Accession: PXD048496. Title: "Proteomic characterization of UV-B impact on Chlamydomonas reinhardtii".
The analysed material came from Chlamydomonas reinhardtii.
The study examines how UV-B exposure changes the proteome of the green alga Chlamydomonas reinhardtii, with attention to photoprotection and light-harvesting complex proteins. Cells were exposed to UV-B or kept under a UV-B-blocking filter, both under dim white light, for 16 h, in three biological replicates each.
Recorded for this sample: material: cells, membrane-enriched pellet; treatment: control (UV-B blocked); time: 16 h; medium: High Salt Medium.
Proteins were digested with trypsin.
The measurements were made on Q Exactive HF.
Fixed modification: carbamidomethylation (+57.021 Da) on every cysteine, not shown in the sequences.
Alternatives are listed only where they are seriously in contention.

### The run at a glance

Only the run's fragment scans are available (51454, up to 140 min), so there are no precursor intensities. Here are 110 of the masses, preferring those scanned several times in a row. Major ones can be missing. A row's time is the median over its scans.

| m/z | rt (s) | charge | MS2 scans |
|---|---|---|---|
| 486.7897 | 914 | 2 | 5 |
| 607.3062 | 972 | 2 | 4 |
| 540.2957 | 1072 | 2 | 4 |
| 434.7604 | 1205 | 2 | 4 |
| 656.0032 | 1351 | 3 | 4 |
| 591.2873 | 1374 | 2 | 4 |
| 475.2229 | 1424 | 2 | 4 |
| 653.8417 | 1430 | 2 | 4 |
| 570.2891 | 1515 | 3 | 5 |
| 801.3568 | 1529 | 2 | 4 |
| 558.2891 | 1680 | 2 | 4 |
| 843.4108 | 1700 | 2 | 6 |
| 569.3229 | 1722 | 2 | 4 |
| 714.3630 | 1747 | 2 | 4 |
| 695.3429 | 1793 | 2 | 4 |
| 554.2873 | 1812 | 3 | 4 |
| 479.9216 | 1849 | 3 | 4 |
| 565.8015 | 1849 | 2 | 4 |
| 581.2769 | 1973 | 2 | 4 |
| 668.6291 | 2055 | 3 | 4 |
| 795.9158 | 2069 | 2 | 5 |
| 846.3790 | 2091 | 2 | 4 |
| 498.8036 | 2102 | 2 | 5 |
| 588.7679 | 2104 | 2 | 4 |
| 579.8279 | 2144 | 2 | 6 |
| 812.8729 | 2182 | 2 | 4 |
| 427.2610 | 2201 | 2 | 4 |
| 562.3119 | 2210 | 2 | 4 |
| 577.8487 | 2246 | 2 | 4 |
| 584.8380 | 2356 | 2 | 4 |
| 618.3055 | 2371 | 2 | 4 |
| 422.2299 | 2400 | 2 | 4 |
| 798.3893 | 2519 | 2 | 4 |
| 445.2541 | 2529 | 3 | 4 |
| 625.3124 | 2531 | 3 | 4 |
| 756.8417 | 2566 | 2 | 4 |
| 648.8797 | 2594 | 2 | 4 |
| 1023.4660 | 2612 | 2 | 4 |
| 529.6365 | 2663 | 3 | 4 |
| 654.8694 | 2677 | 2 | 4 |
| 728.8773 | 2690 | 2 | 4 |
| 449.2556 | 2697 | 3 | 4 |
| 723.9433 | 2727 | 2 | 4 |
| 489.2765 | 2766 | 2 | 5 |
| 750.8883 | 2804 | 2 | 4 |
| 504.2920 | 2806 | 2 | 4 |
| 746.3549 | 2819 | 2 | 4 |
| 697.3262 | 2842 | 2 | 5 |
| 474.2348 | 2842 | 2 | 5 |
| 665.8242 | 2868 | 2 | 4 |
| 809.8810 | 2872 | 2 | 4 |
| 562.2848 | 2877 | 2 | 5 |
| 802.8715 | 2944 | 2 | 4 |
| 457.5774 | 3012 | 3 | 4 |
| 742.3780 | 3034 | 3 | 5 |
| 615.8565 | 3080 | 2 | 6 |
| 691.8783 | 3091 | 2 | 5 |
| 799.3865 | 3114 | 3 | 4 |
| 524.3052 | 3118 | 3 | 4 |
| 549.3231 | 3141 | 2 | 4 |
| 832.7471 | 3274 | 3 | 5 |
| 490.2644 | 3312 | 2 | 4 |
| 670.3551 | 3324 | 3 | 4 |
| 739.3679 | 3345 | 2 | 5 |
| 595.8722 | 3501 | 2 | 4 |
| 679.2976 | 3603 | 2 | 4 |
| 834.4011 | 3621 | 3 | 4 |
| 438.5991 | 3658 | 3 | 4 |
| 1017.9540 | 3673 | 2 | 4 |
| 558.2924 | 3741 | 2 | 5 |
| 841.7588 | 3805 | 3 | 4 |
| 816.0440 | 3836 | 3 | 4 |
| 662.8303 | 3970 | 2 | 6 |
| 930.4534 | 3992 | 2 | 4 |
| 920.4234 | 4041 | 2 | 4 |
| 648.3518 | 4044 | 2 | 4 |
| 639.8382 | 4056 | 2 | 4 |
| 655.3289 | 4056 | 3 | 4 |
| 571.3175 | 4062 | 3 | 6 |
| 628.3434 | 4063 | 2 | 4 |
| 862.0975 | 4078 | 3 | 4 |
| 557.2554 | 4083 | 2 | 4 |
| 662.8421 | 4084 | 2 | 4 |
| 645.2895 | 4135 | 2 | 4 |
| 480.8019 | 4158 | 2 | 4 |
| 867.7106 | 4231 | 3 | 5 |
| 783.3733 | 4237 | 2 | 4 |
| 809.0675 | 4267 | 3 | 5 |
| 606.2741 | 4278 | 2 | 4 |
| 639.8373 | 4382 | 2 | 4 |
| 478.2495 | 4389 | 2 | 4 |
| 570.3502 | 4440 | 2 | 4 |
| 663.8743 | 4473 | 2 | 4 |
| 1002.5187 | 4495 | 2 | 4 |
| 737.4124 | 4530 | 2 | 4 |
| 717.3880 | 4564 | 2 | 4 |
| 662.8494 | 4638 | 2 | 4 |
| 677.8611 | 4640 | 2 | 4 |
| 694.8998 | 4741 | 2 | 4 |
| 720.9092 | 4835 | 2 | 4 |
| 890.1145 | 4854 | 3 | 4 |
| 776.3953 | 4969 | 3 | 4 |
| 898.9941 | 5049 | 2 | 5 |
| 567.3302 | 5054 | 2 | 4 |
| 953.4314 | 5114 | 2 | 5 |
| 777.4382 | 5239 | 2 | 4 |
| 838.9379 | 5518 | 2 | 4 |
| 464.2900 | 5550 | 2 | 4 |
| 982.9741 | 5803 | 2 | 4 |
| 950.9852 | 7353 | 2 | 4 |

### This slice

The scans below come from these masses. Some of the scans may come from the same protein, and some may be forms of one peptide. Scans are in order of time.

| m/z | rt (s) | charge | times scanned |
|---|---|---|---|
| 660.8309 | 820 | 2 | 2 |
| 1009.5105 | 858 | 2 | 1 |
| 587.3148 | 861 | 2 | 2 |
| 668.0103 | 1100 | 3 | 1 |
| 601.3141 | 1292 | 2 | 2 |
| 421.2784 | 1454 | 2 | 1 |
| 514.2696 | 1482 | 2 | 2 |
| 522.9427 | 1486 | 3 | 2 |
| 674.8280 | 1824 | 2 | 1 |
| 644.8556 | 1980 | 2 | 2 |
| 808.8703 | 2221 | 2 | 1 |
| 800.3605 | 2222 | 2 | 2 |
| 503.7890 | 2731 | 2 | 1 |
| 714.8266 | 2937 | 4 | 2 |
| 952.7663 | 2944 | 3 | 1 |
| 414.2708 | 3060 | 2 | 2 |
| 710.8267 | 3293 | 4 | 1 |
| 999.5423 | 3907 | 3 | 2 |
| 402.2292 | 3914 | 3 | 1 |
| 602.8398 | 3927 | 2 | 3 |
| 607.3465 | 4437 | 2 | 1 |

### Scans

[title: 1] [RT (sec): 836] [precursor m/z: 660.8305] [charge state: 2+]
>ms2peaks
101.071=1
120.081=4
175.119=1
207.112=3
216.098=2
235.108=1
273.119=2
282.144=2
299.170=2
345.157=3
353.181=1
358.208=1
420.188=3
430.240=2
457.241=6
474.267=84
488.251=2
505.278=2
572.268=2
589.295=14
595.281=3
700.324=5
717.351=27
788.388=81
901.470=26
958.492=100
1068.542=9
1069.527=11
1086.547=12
Peptide: FSQGLAQDPTTR
Match probability: 99%
Protein: Photosystem I P700 chlorophyll a apoprotein A2 (psaB, P09144)
Interpreted peaks:
m/z 101.071: imm(Q)
m/z 120.081: imm(F)
m/z 175.119: y1
m/z 207.112: a2
m/z 216.098: SQ internal
m/z 235.108: b2
m/z 273.119: SQG internal
m/z 299.170: QGL internal
m/z 345.157: b3-H2O
m/z 420.188: b4
m/z 457.241: y4-NH3
m/z 474.267: y4
m/z 572.268: y5-NH3
m/z 589.295: y5
m/z 700.324: y6-NH3
m/z 717.351: y6
m/z 788.388: y7
m/z 901.470: y8
m/z 958.492: y9
m/z 1068.542: y10-H2O
m/z 1069.527: y10-NH3
m/z 1086.547: y10

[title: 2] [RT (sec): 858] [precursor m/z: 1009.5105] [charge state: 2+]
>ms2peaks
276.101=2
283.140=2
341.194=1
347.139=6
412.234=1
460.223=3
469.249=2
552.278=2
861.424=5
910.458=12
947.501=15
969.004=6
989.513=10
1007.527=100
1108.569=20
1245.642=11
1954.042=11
Peptide: M[+15.9949]QAILEAHTPPSGSLGAGHK
Match probability: 90%
Protein: Photosystem I P700 chlorophyll a apoprotein A2 (psaB, P09144)
Interpreted peaks:
m/z 276.101: b2
m/z 283.140: b3-CH4SO
m/z 341.194: y3
m/z 347.139: b3
m/z 412.234: y4
m/z 460.223: b4
m/z 469.249: y5
m/z 910.458: b8
m/z 947.501: b9-CH4SO
m/z 989.513: y11-H2O
m/z 1007.527: y11
m/z 1108.569: y12
m/z 1245.642: y13

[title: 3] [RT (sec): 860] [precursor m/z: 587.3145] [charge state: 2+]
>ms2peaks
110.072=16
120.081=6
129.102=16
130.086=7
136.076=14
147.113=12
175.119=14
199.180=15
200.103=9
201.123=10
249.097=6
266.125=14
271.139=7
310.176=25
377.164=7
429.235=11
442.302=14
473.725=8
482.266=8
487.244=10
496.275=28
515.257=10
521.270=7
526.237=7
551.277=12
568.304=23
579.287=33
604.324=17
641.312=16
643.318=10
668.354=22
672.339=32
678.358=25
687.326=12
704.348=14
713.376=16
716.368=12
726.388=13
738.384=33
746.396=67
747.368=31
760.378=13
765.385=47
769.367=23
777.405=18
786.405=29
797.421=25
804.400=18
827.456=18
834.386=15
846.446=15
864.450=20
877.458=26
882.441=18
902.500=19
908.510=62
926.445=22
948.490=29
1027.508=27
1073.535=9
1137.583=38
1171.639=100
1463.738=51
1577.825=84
Peptide: HQAELVSVYK
Match probability: 99%
Protein: Uncharacterized protein (CHLRE_06g300550v5, A0A2K3DQY7)
Interpreted peaks:
m/z 110.072: imm(H)
m/z 129.102: y1-H2O
m/z 130.086: y1-NH3
m/z 136.076: imm(Y)
m/z 147.113: y1
m/z 249.097: b2-NH3
m/z 266.125: b2
m/z 310.176: y2
m/z 429.235: ELVS internal
m/z 496.275: y4
m/z 579.287: b5
m/z 678.358: b6
m/z 747.368: b7-H2O
m/z 765.385: b7
m/z 846.446: b8-H2O
m/z 864.450: b8
m/z 908.510: y8
m/z 1027.508: b9

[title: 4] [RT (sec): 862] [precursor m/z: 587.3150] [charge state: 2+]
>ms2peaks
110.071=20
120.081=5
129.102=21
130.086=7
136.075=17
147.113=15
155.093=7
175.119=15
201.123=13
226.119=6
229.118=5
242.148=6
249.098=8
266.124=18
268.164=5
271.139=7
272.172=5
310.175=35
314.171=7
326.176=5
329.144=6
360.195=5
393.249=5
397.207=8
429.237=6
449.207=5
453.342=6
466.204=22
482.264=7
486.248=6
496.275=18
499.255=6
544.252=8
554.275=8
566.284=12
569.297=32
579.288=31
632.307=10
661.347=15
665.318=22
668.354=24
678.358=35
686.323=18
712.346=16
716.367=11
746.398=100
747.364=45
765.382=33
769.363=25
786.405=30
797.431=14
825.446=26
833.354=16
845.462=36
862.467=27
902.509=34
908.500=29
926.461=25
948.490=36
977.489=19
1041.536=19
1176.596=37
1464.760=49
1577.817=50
The same precursor as scan 3 and at about the same time. The peaks in common include scan 3's b2, b5, b6, b7, y1, y2, y4 and y8.
Peptide: HQAELVSVYK
Match probability: 99%
Protein: Uncharacterized protein (CHLRE_06g300550v5, A0A2K3DQY7)
Interpreted peaks:
m/z 110.071: imm(H)
m/z 129.102: y1-H2O
m/z 130.086: y1-NH3
m/z 136.075: imm(Y)
m/z 147.113: y1
m/z 249.098: b2-NH3
m/z 266.124: b2
m/z 310.175: y2
m/z 314.171: AEL internal
m/z 329.144: QAE internal
m/z 466.204: b4
m/z 496.275: y4
m/z 579.288: b5
m/z 678.358: b6
m/z 765.382: b7
m/z 908.500: y8

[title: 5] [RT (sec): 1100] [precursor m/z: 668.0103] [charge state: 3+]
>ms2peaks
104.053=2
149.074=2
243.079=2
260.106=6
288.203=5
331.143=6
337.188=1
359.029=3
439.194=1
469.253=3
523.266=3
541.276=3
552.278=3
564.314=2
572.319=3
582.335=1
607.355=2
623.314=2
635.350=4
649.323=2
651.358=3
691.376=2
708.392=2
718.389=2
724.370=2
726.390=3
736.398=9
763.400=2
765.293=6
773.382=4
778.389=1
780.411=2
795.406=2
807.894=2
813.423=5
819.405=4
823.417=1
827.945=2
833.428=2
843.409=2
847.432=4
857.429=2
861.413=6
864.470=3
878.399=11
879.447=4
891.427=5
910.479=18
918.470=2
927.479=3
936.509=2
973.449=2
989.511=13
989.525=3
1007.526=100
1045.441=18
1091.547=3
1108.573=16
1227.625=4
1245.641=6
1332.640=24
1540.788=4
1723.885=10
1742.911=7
Compared with scan 2, this peptide measures about 16.00 Da lighter. The peaks in common include scan 2's y5, y11, y12 and y13. Moved by the same mass: scan 2's b2 to 260.106, b3 to 331.143.
Peptide: MQAILEAHTPPSGSLGAGHK
Match probability: 99%
Protein: Photosystem I P700 chlorophyll a apoprotein A2 (psaB, P09144)
Interpreted peaks:
m/z 104.053: imm(M)
m/z 243.079: b2-NH3
m/z 260.106: b2
m/z 331.143: b3
m/z 439.194: EAHT internal
m/z 469.253: y5
m/z 582.335: y6
m/z 623.314: y13 2+
m/z 651.358: y7-H2O
m/z 726.390: y8
m/z 795.406: y9-H2O
m/z 813.423: y9
m/z 910.479: y10
m/z 927.479: y19-NH3 2+
m/z 989.511: y11-H2O
m/z 1007.526: y11
m/z 1091.547: y12-NH3
m/z 1108.573: y12
m/z 1227.625: y13-H2O
m/z 1245.641: y13
m/z 1540.788: y16-H2O
m/z 1742.911: y18

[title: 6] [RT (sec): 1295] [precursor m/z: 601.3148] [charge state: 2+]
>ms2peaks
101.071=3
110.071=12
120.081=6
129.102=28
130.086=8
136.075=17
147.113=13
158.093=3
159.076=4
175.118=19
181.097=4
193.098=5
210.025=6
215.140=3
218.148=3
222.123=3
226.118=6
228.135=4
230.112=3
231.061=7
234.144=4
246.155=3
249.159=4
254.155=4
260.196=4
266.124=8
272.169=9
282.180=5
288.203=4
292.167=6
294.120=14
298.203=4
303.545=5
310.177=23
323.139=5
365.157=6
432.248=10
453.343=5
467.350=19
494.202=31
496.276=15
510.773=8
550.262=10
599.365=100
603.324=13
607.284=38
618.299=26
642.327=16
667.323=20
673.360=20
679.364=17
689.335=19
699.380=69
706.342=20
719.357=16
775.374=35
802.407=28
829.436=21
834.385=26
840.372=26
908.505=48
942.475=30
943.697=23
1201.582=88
Relative to scan 4, this peptide measures about 28.00 Da heavier. Shared peaks include that scan's y1, y2, y4 and y8. Shifted by that mass: scan 4's b2 to 294.120, b4 to 494.202, b5 to 607.284, b6 to 706.342.
Peptide: [+27.9949]-HQAELVSVYK
Match probability: 85%
Protein: Uncharacterized protein (CHLRE_06g300550v5, A0A2K3DQY7)
Interpreted peaks:
m/z 101.071: imm(Q)
m/z 110.071: imm(H)
m/z 129.102: y1-H2O
m/z 130.086: y1-NH3
m/z 136.075: imm(Y)
m/z 147.113: y1
m/z 266.124: a2
m/z 292.167: y2-H2O
m/z 294.120: b2
m/z 310.177: y2
m/z 365.157: b3
m/z 494.202: b4
m/z 496.276: y4
m/z 607.284: b5
m/z 689.335: b6-NH3
m/z 706.342: b6
m/z 775.374: b7-H2O
m/z 908.505: y8

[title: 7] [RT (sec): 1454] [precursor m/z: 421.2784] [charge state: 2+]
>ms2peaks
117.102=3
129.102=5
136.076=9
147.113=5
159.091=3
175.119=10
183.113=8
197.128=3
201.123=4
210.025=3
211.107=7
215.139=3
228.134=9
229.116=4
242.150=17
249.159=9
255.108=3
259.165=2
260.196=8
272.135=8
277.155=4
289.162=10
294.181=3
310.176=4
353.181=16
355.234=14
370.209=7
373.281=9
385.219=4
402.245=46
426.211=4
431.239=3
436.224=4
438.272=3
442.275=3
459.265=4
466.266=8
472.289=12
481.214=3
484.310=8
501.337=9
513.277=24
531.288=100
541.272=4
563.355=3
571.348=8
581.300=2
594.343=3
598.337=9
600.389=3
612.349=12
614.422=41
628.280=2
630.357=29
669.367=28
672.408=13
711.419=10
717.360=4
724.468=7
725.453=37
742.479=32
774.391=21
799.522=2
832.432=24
Peptide: VQIQIIK
Match probability: 99%
Protein: Small ribosomal subunit protein uS2c (rps2, A0A218N8X3)
Interpreted peaks:
m/z 129.102: y1-H2O
m/z 147.113: y1
m/z 211.107: b2-NH3
m/z 228.134: b2
m/z 260.196: y2
m/z 355.234: IQI internal
m/z 370.209: QIQ internal
m/z 373.281: y3
m/z 484.310: y4-NH3
m/z 501.337: y4
m/z 614.422: y5
m/z 725.453: y6-NH3
m/z 742.479: y6

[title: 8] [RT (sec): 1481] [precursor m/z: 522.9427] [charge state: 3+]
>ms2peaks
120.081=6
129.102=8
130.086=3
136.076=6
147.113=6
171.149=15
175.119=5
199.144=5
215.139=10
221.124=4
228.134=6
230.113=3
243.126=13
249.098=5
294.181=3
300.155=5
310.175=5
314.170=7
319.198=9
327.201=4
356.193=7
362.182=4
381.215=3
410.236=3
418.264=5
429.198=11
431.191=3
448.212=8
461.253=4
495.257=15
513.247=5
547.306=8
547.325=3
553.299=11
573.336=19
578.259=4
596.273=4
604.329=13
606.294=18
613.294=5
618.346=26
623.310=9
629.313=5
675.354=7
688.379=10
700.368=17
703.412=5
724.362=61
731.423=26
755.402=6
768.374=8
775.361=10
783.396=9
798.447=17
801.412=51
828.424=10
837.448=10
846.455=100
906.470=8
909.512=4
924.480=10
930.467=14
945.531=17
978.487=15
Peptide: LNQVSTSLTQNSFK
Match probability: 99%
Protein: Small ribosomal subunit protein uS2c (rps2, A0A218N8X3)
Interpreted peaks:
m/z 120.081: imm(F)
m/z 129.102: y1-H2O
m/z 130.086: y1-NH3
m/z 147.113: y1
m/z 228.134: b2
m/z 294.181: y2
m/z 356.193: b3
m/z 381.215: y3
m/z 431.191: TQNS internal
m/z 495.257: y4
m/z 606.294: y5-NH3
m/z 623.310: y5
m/z 724.362: y6
m/z 837.448: y7
m/z 906.470: y8-H2O
m/z 924.480: y8
Likely interfering peptide: VVDLAEVTAK (2+, m/z 522.80): b2 199.144, b3 314.170, y3 319.198, y4 418.264, y5 547.306, y6 618.346, y8 846.455, y9 945.531

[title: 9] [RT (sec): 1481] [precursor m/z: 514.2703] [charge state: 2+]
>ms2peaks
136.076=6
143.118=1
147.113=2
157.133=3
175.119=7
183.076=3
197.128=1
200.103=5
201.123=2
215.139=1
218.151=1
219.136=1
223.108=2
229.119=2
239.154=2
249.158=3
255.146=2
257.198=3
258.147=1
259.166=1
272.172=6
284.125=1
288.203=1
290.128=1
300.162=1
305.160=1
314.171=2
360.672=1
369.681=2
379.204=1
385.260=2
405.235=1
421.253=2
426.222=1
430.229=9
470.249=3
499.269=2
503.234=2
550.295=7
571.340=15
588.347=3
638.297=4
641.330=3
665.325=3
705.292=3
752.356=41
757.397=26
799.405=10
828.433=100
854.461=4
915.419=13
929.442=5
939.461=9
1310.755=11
Peptide: AQAGEWLPR
Match probability: 99%
Protein: RRM domain-containing protein (CHLRE_07g352650v5, A0A2K3DLE6)
Interpreted peaks:
m/z 175.119: y1
m/z 183.076: b2-NH3
m/z 200.103: b2
m/z 255.146: y2-NH3
m/z 272.172: y2
m/z 379.204: y6 2+
m/z 385.260: y3
m/z 571.340: y4
m/z 757.397: y6
m/z 828.433: y7
m/z 939.461: y8-NH3

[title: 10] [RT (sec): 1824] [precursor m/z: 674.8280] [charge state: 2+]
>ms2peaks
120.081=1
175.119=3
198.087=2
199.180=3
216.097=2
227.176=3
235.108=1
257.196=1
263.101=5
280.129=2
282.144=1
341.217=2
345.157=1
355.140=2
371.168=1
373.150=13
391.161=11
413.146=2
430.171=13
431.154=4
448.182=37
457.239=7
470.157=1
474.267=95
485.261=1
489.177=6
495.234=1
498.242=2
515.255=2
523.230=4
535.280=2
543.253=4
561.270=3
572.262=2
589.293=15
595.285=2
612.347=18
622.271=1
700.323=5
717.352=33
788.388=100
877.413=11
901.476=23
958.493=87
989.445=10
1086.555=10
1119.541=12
Relative to scan 1, the neutral mass is about 27.99 Da heavier. The peaks in common include that scan's y1, y4, y5, y6, y7, y8, y9 and y10. Shifted by that mass: that scan's b2 to 263.101, b4 to 448.182.
Peptide: [+27.9949]-FSQGLAQDPTTR
Match probability: 80%
Protein: Photosystem I P700 chlorophyll a apoprotein A2 (psaB, P09144), if the peptide is right
Interpreted peaks:
m/z 120.081: imm(F)
m/z 175.119: y1
m/z 198.087: SQ-H2O internal
m/z 216.097: SQ internal
m/z 235.108: a2
m/z 263.101: b2
m/z 373.150: b3-H2O
m/z 391.161: b3
m/z 430.171: b4-H2O
m/z 431.154: b4-NH3
m/z 448.182: b4
m/z 457.239: y4-NH3
m/z 474.267: y4
m/z 543.253: b5-H2O
m/z 561.270: b5
m/z 572.262: y5-NH3
m/z 589.293: y5
m/z 700.323: y6-NH3
m/z 717.352: y6
m/z 788.388: y7
m/z 901.476: y8
m/z 958.493: y9
m/z 1086.555: y10

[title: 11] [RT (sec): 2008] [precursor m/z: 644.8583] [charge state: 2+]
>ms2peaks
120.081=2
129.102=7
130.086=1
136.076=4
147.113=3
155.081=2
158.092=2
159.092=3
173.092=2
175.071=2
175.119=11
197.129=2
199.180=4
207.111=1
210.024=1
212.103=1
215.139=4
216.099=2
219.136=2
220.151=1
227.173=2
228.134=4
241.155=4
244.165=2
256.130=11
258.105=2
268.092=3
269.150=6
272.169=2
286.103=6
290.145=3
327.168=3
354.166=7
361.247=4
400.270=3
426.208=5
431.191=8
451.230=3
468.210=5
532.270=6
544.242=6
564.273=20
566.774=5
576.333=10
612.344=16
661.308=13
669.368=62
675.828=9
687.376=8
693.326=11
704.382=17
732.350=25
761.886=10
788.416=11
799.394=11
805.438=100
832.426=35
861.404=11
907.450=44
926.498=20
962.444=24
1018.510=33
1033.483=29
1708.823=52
Peptide: QELITQSQTLK
Match probability: 99%
Protein: Small ribosomal subunit protein uS2c (rps2, A0A218N8X3)
Interpreted peaks:
m/z 129.102: y1-H2O
m/z 130.086: y1-NH3
m/z 147.113: y1
m/z 258.105: b2
m/z 354.166: b3-NH3
m/z 361.247: y3
m/z 576.333: y5
m/z 687.376: y6-NH3
m/z 704.382: y6
m/z 788.416: y7-NH3
m/z 805.438: y7

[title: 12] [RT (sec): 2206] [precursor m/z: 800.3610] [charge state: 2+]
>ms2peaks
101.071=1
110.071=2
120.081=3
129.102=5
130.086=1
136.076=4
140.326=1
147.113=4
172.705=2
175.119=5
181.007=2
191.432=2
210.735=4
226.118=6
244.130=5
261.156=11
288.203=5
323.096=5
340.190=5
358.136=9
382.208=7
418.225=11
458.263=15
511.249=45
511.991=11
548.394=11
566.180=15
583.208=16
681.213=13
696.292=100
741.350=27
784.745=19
Peptide: [-17.0265]-QDNQNLYMVSYNK
Match probability: 99%
Protein: Small ribosomal subunit protein uS2c (rps2, A0A218N8X3)
Interpreted peaks:
m/z 101.071: imm(Q)
m/z 129.102: y1-H2O
m/z 130.086: y1-NH3
m/z 136.076: imm(Y)
m/z 147.113: y1
m/z 244.130: y2-NH3
m/z 261.156: y2
m/z 323.096: b3-H2O
m/z 358.136: DNQ internal
m/z 511.249: y4
m/z 566.180: b5-NH3
m/z 583.208: b5
m/z 696.292: b6
m/z 741.350: y6

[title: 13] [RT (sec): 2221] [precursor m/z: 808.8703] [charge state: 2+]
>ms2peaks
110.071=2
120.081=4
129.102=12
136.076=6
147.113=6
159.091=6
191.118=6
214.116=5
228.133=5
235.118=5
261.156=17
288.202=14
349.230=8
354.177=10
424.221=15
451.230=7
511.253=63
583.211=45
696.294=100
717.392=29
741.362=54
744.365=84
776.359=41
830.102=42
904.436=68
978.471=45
Against scan 12, the neutral mass is about 17.02 Da heavier. Recurring here: that scan's y1, y2, y4 and y6.
Peptide: QDNQNLYMVSYNK
Match probability: 99%
Protein: Small ribosomal subunit protein uS2c (rps2, A0A218N8X3)
Interpreted peaks:
m/z 129.102: y1-H2O
m/z 136.076: imm(Y)
m/z 147.113: y1
m/z 228.133: NL internal
m/z 261.156: y2
m/z 424.221: y3
m/z 511.253: y4
m/z 583.211: b5-NH3
m/z 696.294: b6-NH3
m/z 741.362: y6

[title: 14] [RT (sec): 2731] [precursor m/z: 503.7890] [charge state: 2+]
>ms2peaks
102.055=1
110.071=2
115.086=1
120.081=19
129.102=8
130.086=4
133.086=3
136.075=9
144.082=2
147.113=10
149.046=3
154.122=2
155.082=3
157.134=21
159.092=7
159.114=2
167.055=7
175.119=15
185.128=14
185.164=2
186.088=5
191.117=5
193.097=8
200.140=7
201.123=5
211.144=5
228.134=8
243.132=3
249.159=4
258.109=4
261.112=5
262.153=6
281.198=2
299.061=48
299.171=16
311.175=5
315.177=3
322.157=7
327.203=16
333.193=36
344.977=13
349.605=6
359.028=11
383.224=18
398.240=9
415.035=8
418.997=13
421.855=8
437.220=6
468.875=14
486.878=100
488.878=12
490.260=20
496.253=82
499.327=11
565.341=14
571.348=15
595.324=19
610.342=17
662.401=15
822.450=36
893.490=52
Peptide: LANLVYWK
Match probability: 99%
Protein: Photosystem I P700 chlorophyll a apoprotein A2 (psaB, P09144)
Interpreted peaks:
m/z 129.102: y1-H2O
m/z 130.086: y1-NH3
m/z 136.075: imm(Y)
m/z 147.113: y1
m/z 157.134: a2
m/z 159.092: imm(W)
m/z 185.128: b2
m/z 299.171: b3
m/z 327.203: NLV internal
m/z 333.193: y2
m/z 398.240: ANLV internal
m/z 496.253: y3
m/z 595.324: y4
m/z 822.450: y6
m/z 893.490: y7

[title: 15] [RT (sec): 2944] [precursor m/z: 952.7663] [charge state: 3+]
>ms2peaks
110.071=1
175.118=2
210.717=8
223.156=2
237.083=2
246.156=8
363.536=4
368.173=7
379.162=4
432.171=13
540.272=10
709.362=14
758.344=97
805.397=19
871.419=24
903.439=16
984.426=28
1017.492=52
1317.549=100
Peptide: M[+15.9949]FHIVDTNCNPGLADHFIPANDDAR
Match probability: 60%
Protein: Small ribosomal subunit protein uS2c (rps2, A0A218N8X3), if the peptide is right
Interpreted peaks:
m/z 110.071: imm(H)
m/z 175.118: y1
m/z 246.156: y2
m/z 368.173: b3-CH4SO
m/z 432.171: b3
m/z 758.344: y7
m/z 871.419: y8
m/z 984.426: b17-H2O 2+

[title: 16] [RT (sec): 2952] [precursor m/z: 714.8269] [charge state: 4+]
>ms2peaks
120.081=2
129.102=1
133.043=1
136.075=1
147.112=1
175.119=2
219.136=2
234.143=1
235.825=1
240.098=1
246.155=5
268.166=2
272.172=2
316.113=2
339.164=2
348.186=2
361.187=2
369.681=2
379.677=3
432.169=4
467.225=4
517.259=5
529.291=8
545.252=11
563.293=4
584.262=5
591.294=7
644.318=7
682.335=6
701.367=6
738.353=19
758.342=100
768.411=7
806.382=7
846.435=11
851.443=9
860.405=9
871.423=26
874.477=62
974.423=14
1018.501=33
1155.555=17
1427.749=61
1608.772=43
Peptide: M[+15.9949]FHIVDTNCNPGLADHFIPANDDAR
Match probability: 99%
Protein: Small ribosomal subunit protein uS2c (rps2, A0A218N8X3)
Interpreted peaks:
m/z 120.081: imm(F)
m/z 133.043: imm(C(cam))
m/z 175.119: y1
m/z 246.155: y2
m/z 268.166: PGL internal
m/z 361.187: y3
m/z 379.677: y7 2+
m/z 432.169: b3
m/z 517.259: a4
m/z 545.252: b4
m/z 644.318: b5
m/z 758.342: y7
m/z 860.405: b7
m/z 871.423: y8
m/z 974.423: b8
m/z 1018.501: y9
m/z 1155.555: y10
m/z 1608.772: y15

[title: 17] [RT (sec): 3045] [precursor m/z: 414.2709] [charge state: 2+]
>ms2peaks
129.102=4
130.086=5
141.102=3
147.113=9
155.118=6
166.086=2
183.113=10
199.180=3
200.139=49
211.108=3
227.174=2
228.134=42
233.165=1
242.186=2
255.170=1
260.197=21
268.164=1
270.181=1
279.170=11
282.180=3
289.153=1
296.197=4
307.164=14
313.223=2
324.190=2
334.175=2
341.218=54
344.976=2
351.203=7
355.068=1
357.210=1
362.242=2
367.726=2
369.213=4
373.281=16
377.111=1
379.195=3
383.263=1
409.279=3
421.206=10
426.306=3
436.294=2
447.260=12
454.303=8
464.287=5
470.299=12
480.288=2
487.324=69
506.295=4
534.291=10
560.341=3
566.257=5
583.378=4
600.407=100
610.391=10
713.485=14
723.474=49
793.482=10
Peptide: NLINLLK
Match probability: 98%
Protein: Small ribosomal subunit protein uS2c (rps2, A0A218N8X3)
Interpreted peaks:
m/z 129.102: y1-H2O
m/z 130.086: y1-NH3
m/z 147.113: y1
m/z 199.180: LI-CO internal
m/z 200.139: a2
m/z 211.108: b2-NH3
m/z 227.174: LI internal
m/z 228.134: b2
m/z 242.186: y2-H2O
m/z 260.197: y2
m/z 313.223: a3
m/z 324.190: b3-NH3
m/z 341.218: b3
m/z 373.281: y3
m/z 454.303: LINL internal
m/z 470.299: y4-NH3
m/z 487.324: y4
m/z 583.378: y5-NH3
m/z 600.407: y5
m/z 713.485: y6

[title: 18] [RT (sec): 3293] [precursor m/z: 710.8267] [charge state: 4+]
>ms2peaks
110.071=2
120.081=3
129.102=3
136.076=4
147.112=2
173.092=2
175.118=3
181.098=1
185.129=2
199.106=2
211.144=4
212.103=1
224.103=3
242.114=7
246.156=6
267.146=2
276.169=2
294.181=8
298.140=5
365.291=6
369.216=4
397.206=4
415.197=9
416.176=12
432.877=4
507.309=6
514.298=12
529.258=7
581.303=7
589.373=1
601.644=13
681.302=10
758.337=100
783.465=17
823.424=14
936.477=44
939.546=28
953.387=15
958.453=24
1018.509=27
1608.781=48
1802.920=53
Relative to scan 16, this peptide measures about 16.00 Da lighter. Recurring here: that scan's y1, y2, y7, y9 and y15. Shifted by that mass: scan 16's b3 to 416.176, b4 to 529.258.
Peptide: MFHIVDTNCNPGLADHFIPANDDAR
Match probability: 90%
Protein: Small ribosomal subunit protein uS2c (rps2, A0A218N8X3)
Interpreted peaks:
m/z 110.071: imm(H)
m/z 120.081: imm(F)
m/z 175.118: y1
m/z 181.098: y3 2+
m/z 185.129: LA internal
m/z 211.144: IP internal
m/z 212.103: NP internal
m/z 246.156: y2
m/z 416.176: b3
m/z 529.258: b4
m/z 758.337: y7
m/z 958.453: b8
m/z 1018.509: y9
m/z 1608.781: y15

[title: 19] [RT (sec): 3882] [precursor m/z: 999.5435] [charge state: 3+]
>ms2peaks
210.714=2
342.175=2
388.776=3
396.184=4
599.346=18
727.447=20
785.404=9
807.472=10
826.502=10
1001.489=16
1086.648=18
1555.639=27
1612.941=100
Peptide: INNQNGSAGNLTTVPTNTILFVKPNLGAK
Match probability: 60%
Protein: Small ribosomal subunit protein uS2c (rps2, A0A218N8X3), if the peptide is right
Interpreted peaks:
m/z 342.175: b3
m/z 599.346: y6
m/z 727.447: y7
m/z 826.502: y8
m/z 1086.648: y10
m/z 1612.941: y15

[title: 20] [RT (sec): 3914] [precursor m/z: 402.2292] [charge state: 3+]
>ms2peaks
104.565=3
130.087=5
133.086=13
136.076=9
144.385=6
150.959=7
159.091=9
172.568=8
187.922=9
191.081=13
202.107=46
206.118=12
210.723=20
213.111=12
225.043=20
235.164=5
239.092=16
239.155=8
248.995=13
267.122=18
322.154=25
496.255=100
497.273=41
Peptide: TPLANLVYWK
Match probability: 60%
Protein: Photosystem I P700 chlorophyll a apoprotein A2 (psaB, P09144), if the peptide is right
Interpreted peaks:
m/z 130.087: y1-NH3
m/z 136.076: imm(Y)
m/z 159.091: imm(W)
m/z 496.255: y3
m/z 497.273: b5

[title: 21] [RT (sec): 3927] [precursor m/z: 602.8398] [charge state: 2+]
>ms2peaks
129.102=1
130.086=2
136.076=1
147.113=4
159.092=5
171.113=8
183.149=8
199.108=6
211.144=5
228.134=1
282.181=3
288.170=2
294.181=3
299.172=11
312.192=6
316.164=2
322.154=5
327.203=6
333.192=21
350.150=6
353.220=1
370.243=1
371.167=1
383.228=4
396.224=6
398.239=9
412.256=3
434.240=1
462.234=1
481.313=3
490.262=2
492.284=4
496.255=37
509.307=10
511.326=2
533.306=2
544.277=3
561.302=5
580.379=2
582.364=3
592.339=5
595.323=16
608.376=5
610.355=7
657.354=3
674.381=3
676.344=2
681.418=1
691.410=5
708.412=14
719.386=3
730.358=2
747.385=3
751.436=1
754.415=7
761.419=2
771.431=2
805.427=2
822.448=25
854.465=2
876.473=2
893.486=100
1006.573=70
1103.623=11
Relative to scan 14, the neutral mass is about 198.10 Da heavier. Recurring here: scan 14's y1, y2, y3, y4, y6 and y7. Shifted by that mass: scan 14's b2 to 383.228 (b4 here).
Peptide: TPLANLVYWK
Match probability: 99%
Protein: Photosystem I P700 chlorophyll a apoprotein A2 (psaB, P09144)
Interpreted peaks:
m/z 129.102: y1-H2O
m/z 130.086: y1-NH3
m/z 136.076: imm(Y)
m/z 147.113: y1
m/z 159.092: imm(W)
m/z 171.113: a2
m/z 183.149: PL-CO internal
m/z 199.108: b2
m/z 211.144: PL internal
m/z 228.134: NL internal
m/z 282.181: PLA internal
m/z 294.181: b3-H2O
m/z 299.172: LAN internal
m/z 312.192: b3
m/z 316.164: y2-NH3
m/z 322.154: YW-CO internal
m/z 327.203: NLV internal
m/z 333.192: y2
m/z 350.150: YW internal
m/z 383.228: b4
m/z 396.224: PLAN internal
m/z 398.239: ANLV internal
m/z 412.256: LANL internal
m/z 490.262: NLVY internal
m/z 496.255: y3
m/z 509.307: PLANL internal
m/z 582.364: a6
m/z 595.323: y4
m/z 608.376: PLANLV internal
m/z 610.355: b6
m/z 691.410: b7-H2O
m/z 708.412: y5
m/z 805.427: y6-NH3
m/z 822.448: y6
m/z 893.486: y7
m/z 1006.573: y8
m/z 1103.623: y9

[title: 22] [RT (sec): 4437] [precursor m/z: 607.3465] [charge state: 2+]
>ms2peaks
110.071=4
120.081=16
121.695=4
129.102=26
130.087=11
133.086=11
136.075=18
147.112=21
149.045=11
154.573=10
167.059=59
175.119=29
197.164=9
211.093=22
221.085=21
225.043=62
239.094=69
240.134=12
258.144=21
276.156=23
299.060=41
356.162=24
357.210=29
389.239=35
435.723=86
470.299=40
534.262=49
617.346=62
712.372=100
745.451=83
Peptide: [-17.0265]-QMIIKDILEK
Match probability: 99%
Protein: Small ribosomal subunit protein uS2c (rps2, A0A218N8X3)
Interpreted peaks:
m/z 129.102: y1-H2O
m/z 130.087: y1-NH3
m/z 147.112: y1
m/z 258.144: y2-H2O
m/z 276.156: y2
m/z 356.162: b3
m/z 357.210: IKD internal
m/z 389.239: y3
m/z 470.299: IIKD internal
m/z 617.346: y5
m/z 712.372: b6
m/z 745.451: y6

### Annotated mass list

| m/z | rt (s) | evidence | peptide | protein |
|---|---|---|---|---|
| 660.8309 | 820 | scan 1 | FSQGLAQDPTTR | psaB |
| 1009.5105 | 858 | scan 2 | M[+15.9949]QAILEAHTPPSGSLGAGHK | psaB |
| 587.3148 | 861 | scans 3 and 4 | HQAELVSVYK | Uncharacterized protein (A0A2K3DQY7) |
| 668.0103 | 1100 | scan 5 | MQAILEAHTPPSGSLGAGHK | psaB |
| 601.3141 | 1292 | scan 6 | [+27.9949]-HQAELVSVYK | Uncharacterized protein (A0A2K3DQY7) |
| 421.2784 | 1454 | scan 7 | VQIQIIK | rps2 |
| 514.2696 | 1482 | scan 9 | AQAGEWLPR | RRM domain-containing protein (A0A2K3DLE6) |
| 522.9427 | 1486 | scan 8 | LNQVSTSLTQNSFK | rps2 |
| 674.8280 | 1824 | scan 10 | [+27.9949]-FSQGLAQDPTTR (uncertain) | psaB, if the peptide is right |
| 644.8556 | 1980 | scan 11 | QELITQSQTLK | rps2 |
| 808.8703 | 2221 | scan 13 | QDNQNLYMVSYNK | rps2 |
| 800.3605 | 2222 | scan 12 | [-17.0265]-QDNQNLYMVSYNK | rps2 |
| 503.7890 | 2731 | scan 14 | LANLVYWK | psaB |
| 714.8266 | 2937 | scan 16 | M[+15.9949]FHIVDTNCNPGLADHFIPANDDAR | rps2 |
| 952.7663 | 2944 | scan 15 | M[+15.9949]FHIVDTNCNPGLADHFIPANDDAR (uncertain) | rps2, if the peptide is right |
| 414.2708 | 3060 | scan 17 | NLINLLK | rps2 |
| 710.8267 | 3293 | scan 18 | MFHIVDTNCNPGLADHFIPANDDAR | rps2 |
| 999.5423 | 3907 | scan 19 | INNQNGSAGNLTTVPTNTILFVKPNLGAK (uncertain) | rps2, if the peptide is right |
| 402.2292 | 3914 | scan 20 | TPLANLVYWK (uncertain) | psaB, if the peptide is right |
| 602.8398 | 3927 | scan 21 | TPLANLVYWK | psaB |
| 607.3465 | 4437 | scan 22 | [-17.0265]-QMIIKDILEK | rps2 |

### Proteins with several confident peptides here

- Scans 1, 2, 5, 14 and 21: 4 peptides of Photosystem I P700 chlorophyll a apoprotein A2 (psaB, P09144). These scans cover residues 9-20, 302-321 and 686-695 of its 735 residues. Scans 10 and 20 may belong here too.
- Scans 7, 8, 11, 12, 13, 16, 17, 18 and 22: 7 peptides of Small ribosomal subunit protein uS2c (rps2, A0A218N8X3). These scans cover residues 174-187, 272-278, 362-368, 446-455, 539-549, 595-607 and 855-879 of its 910 residues. Scans 15 and 19 may belong here too.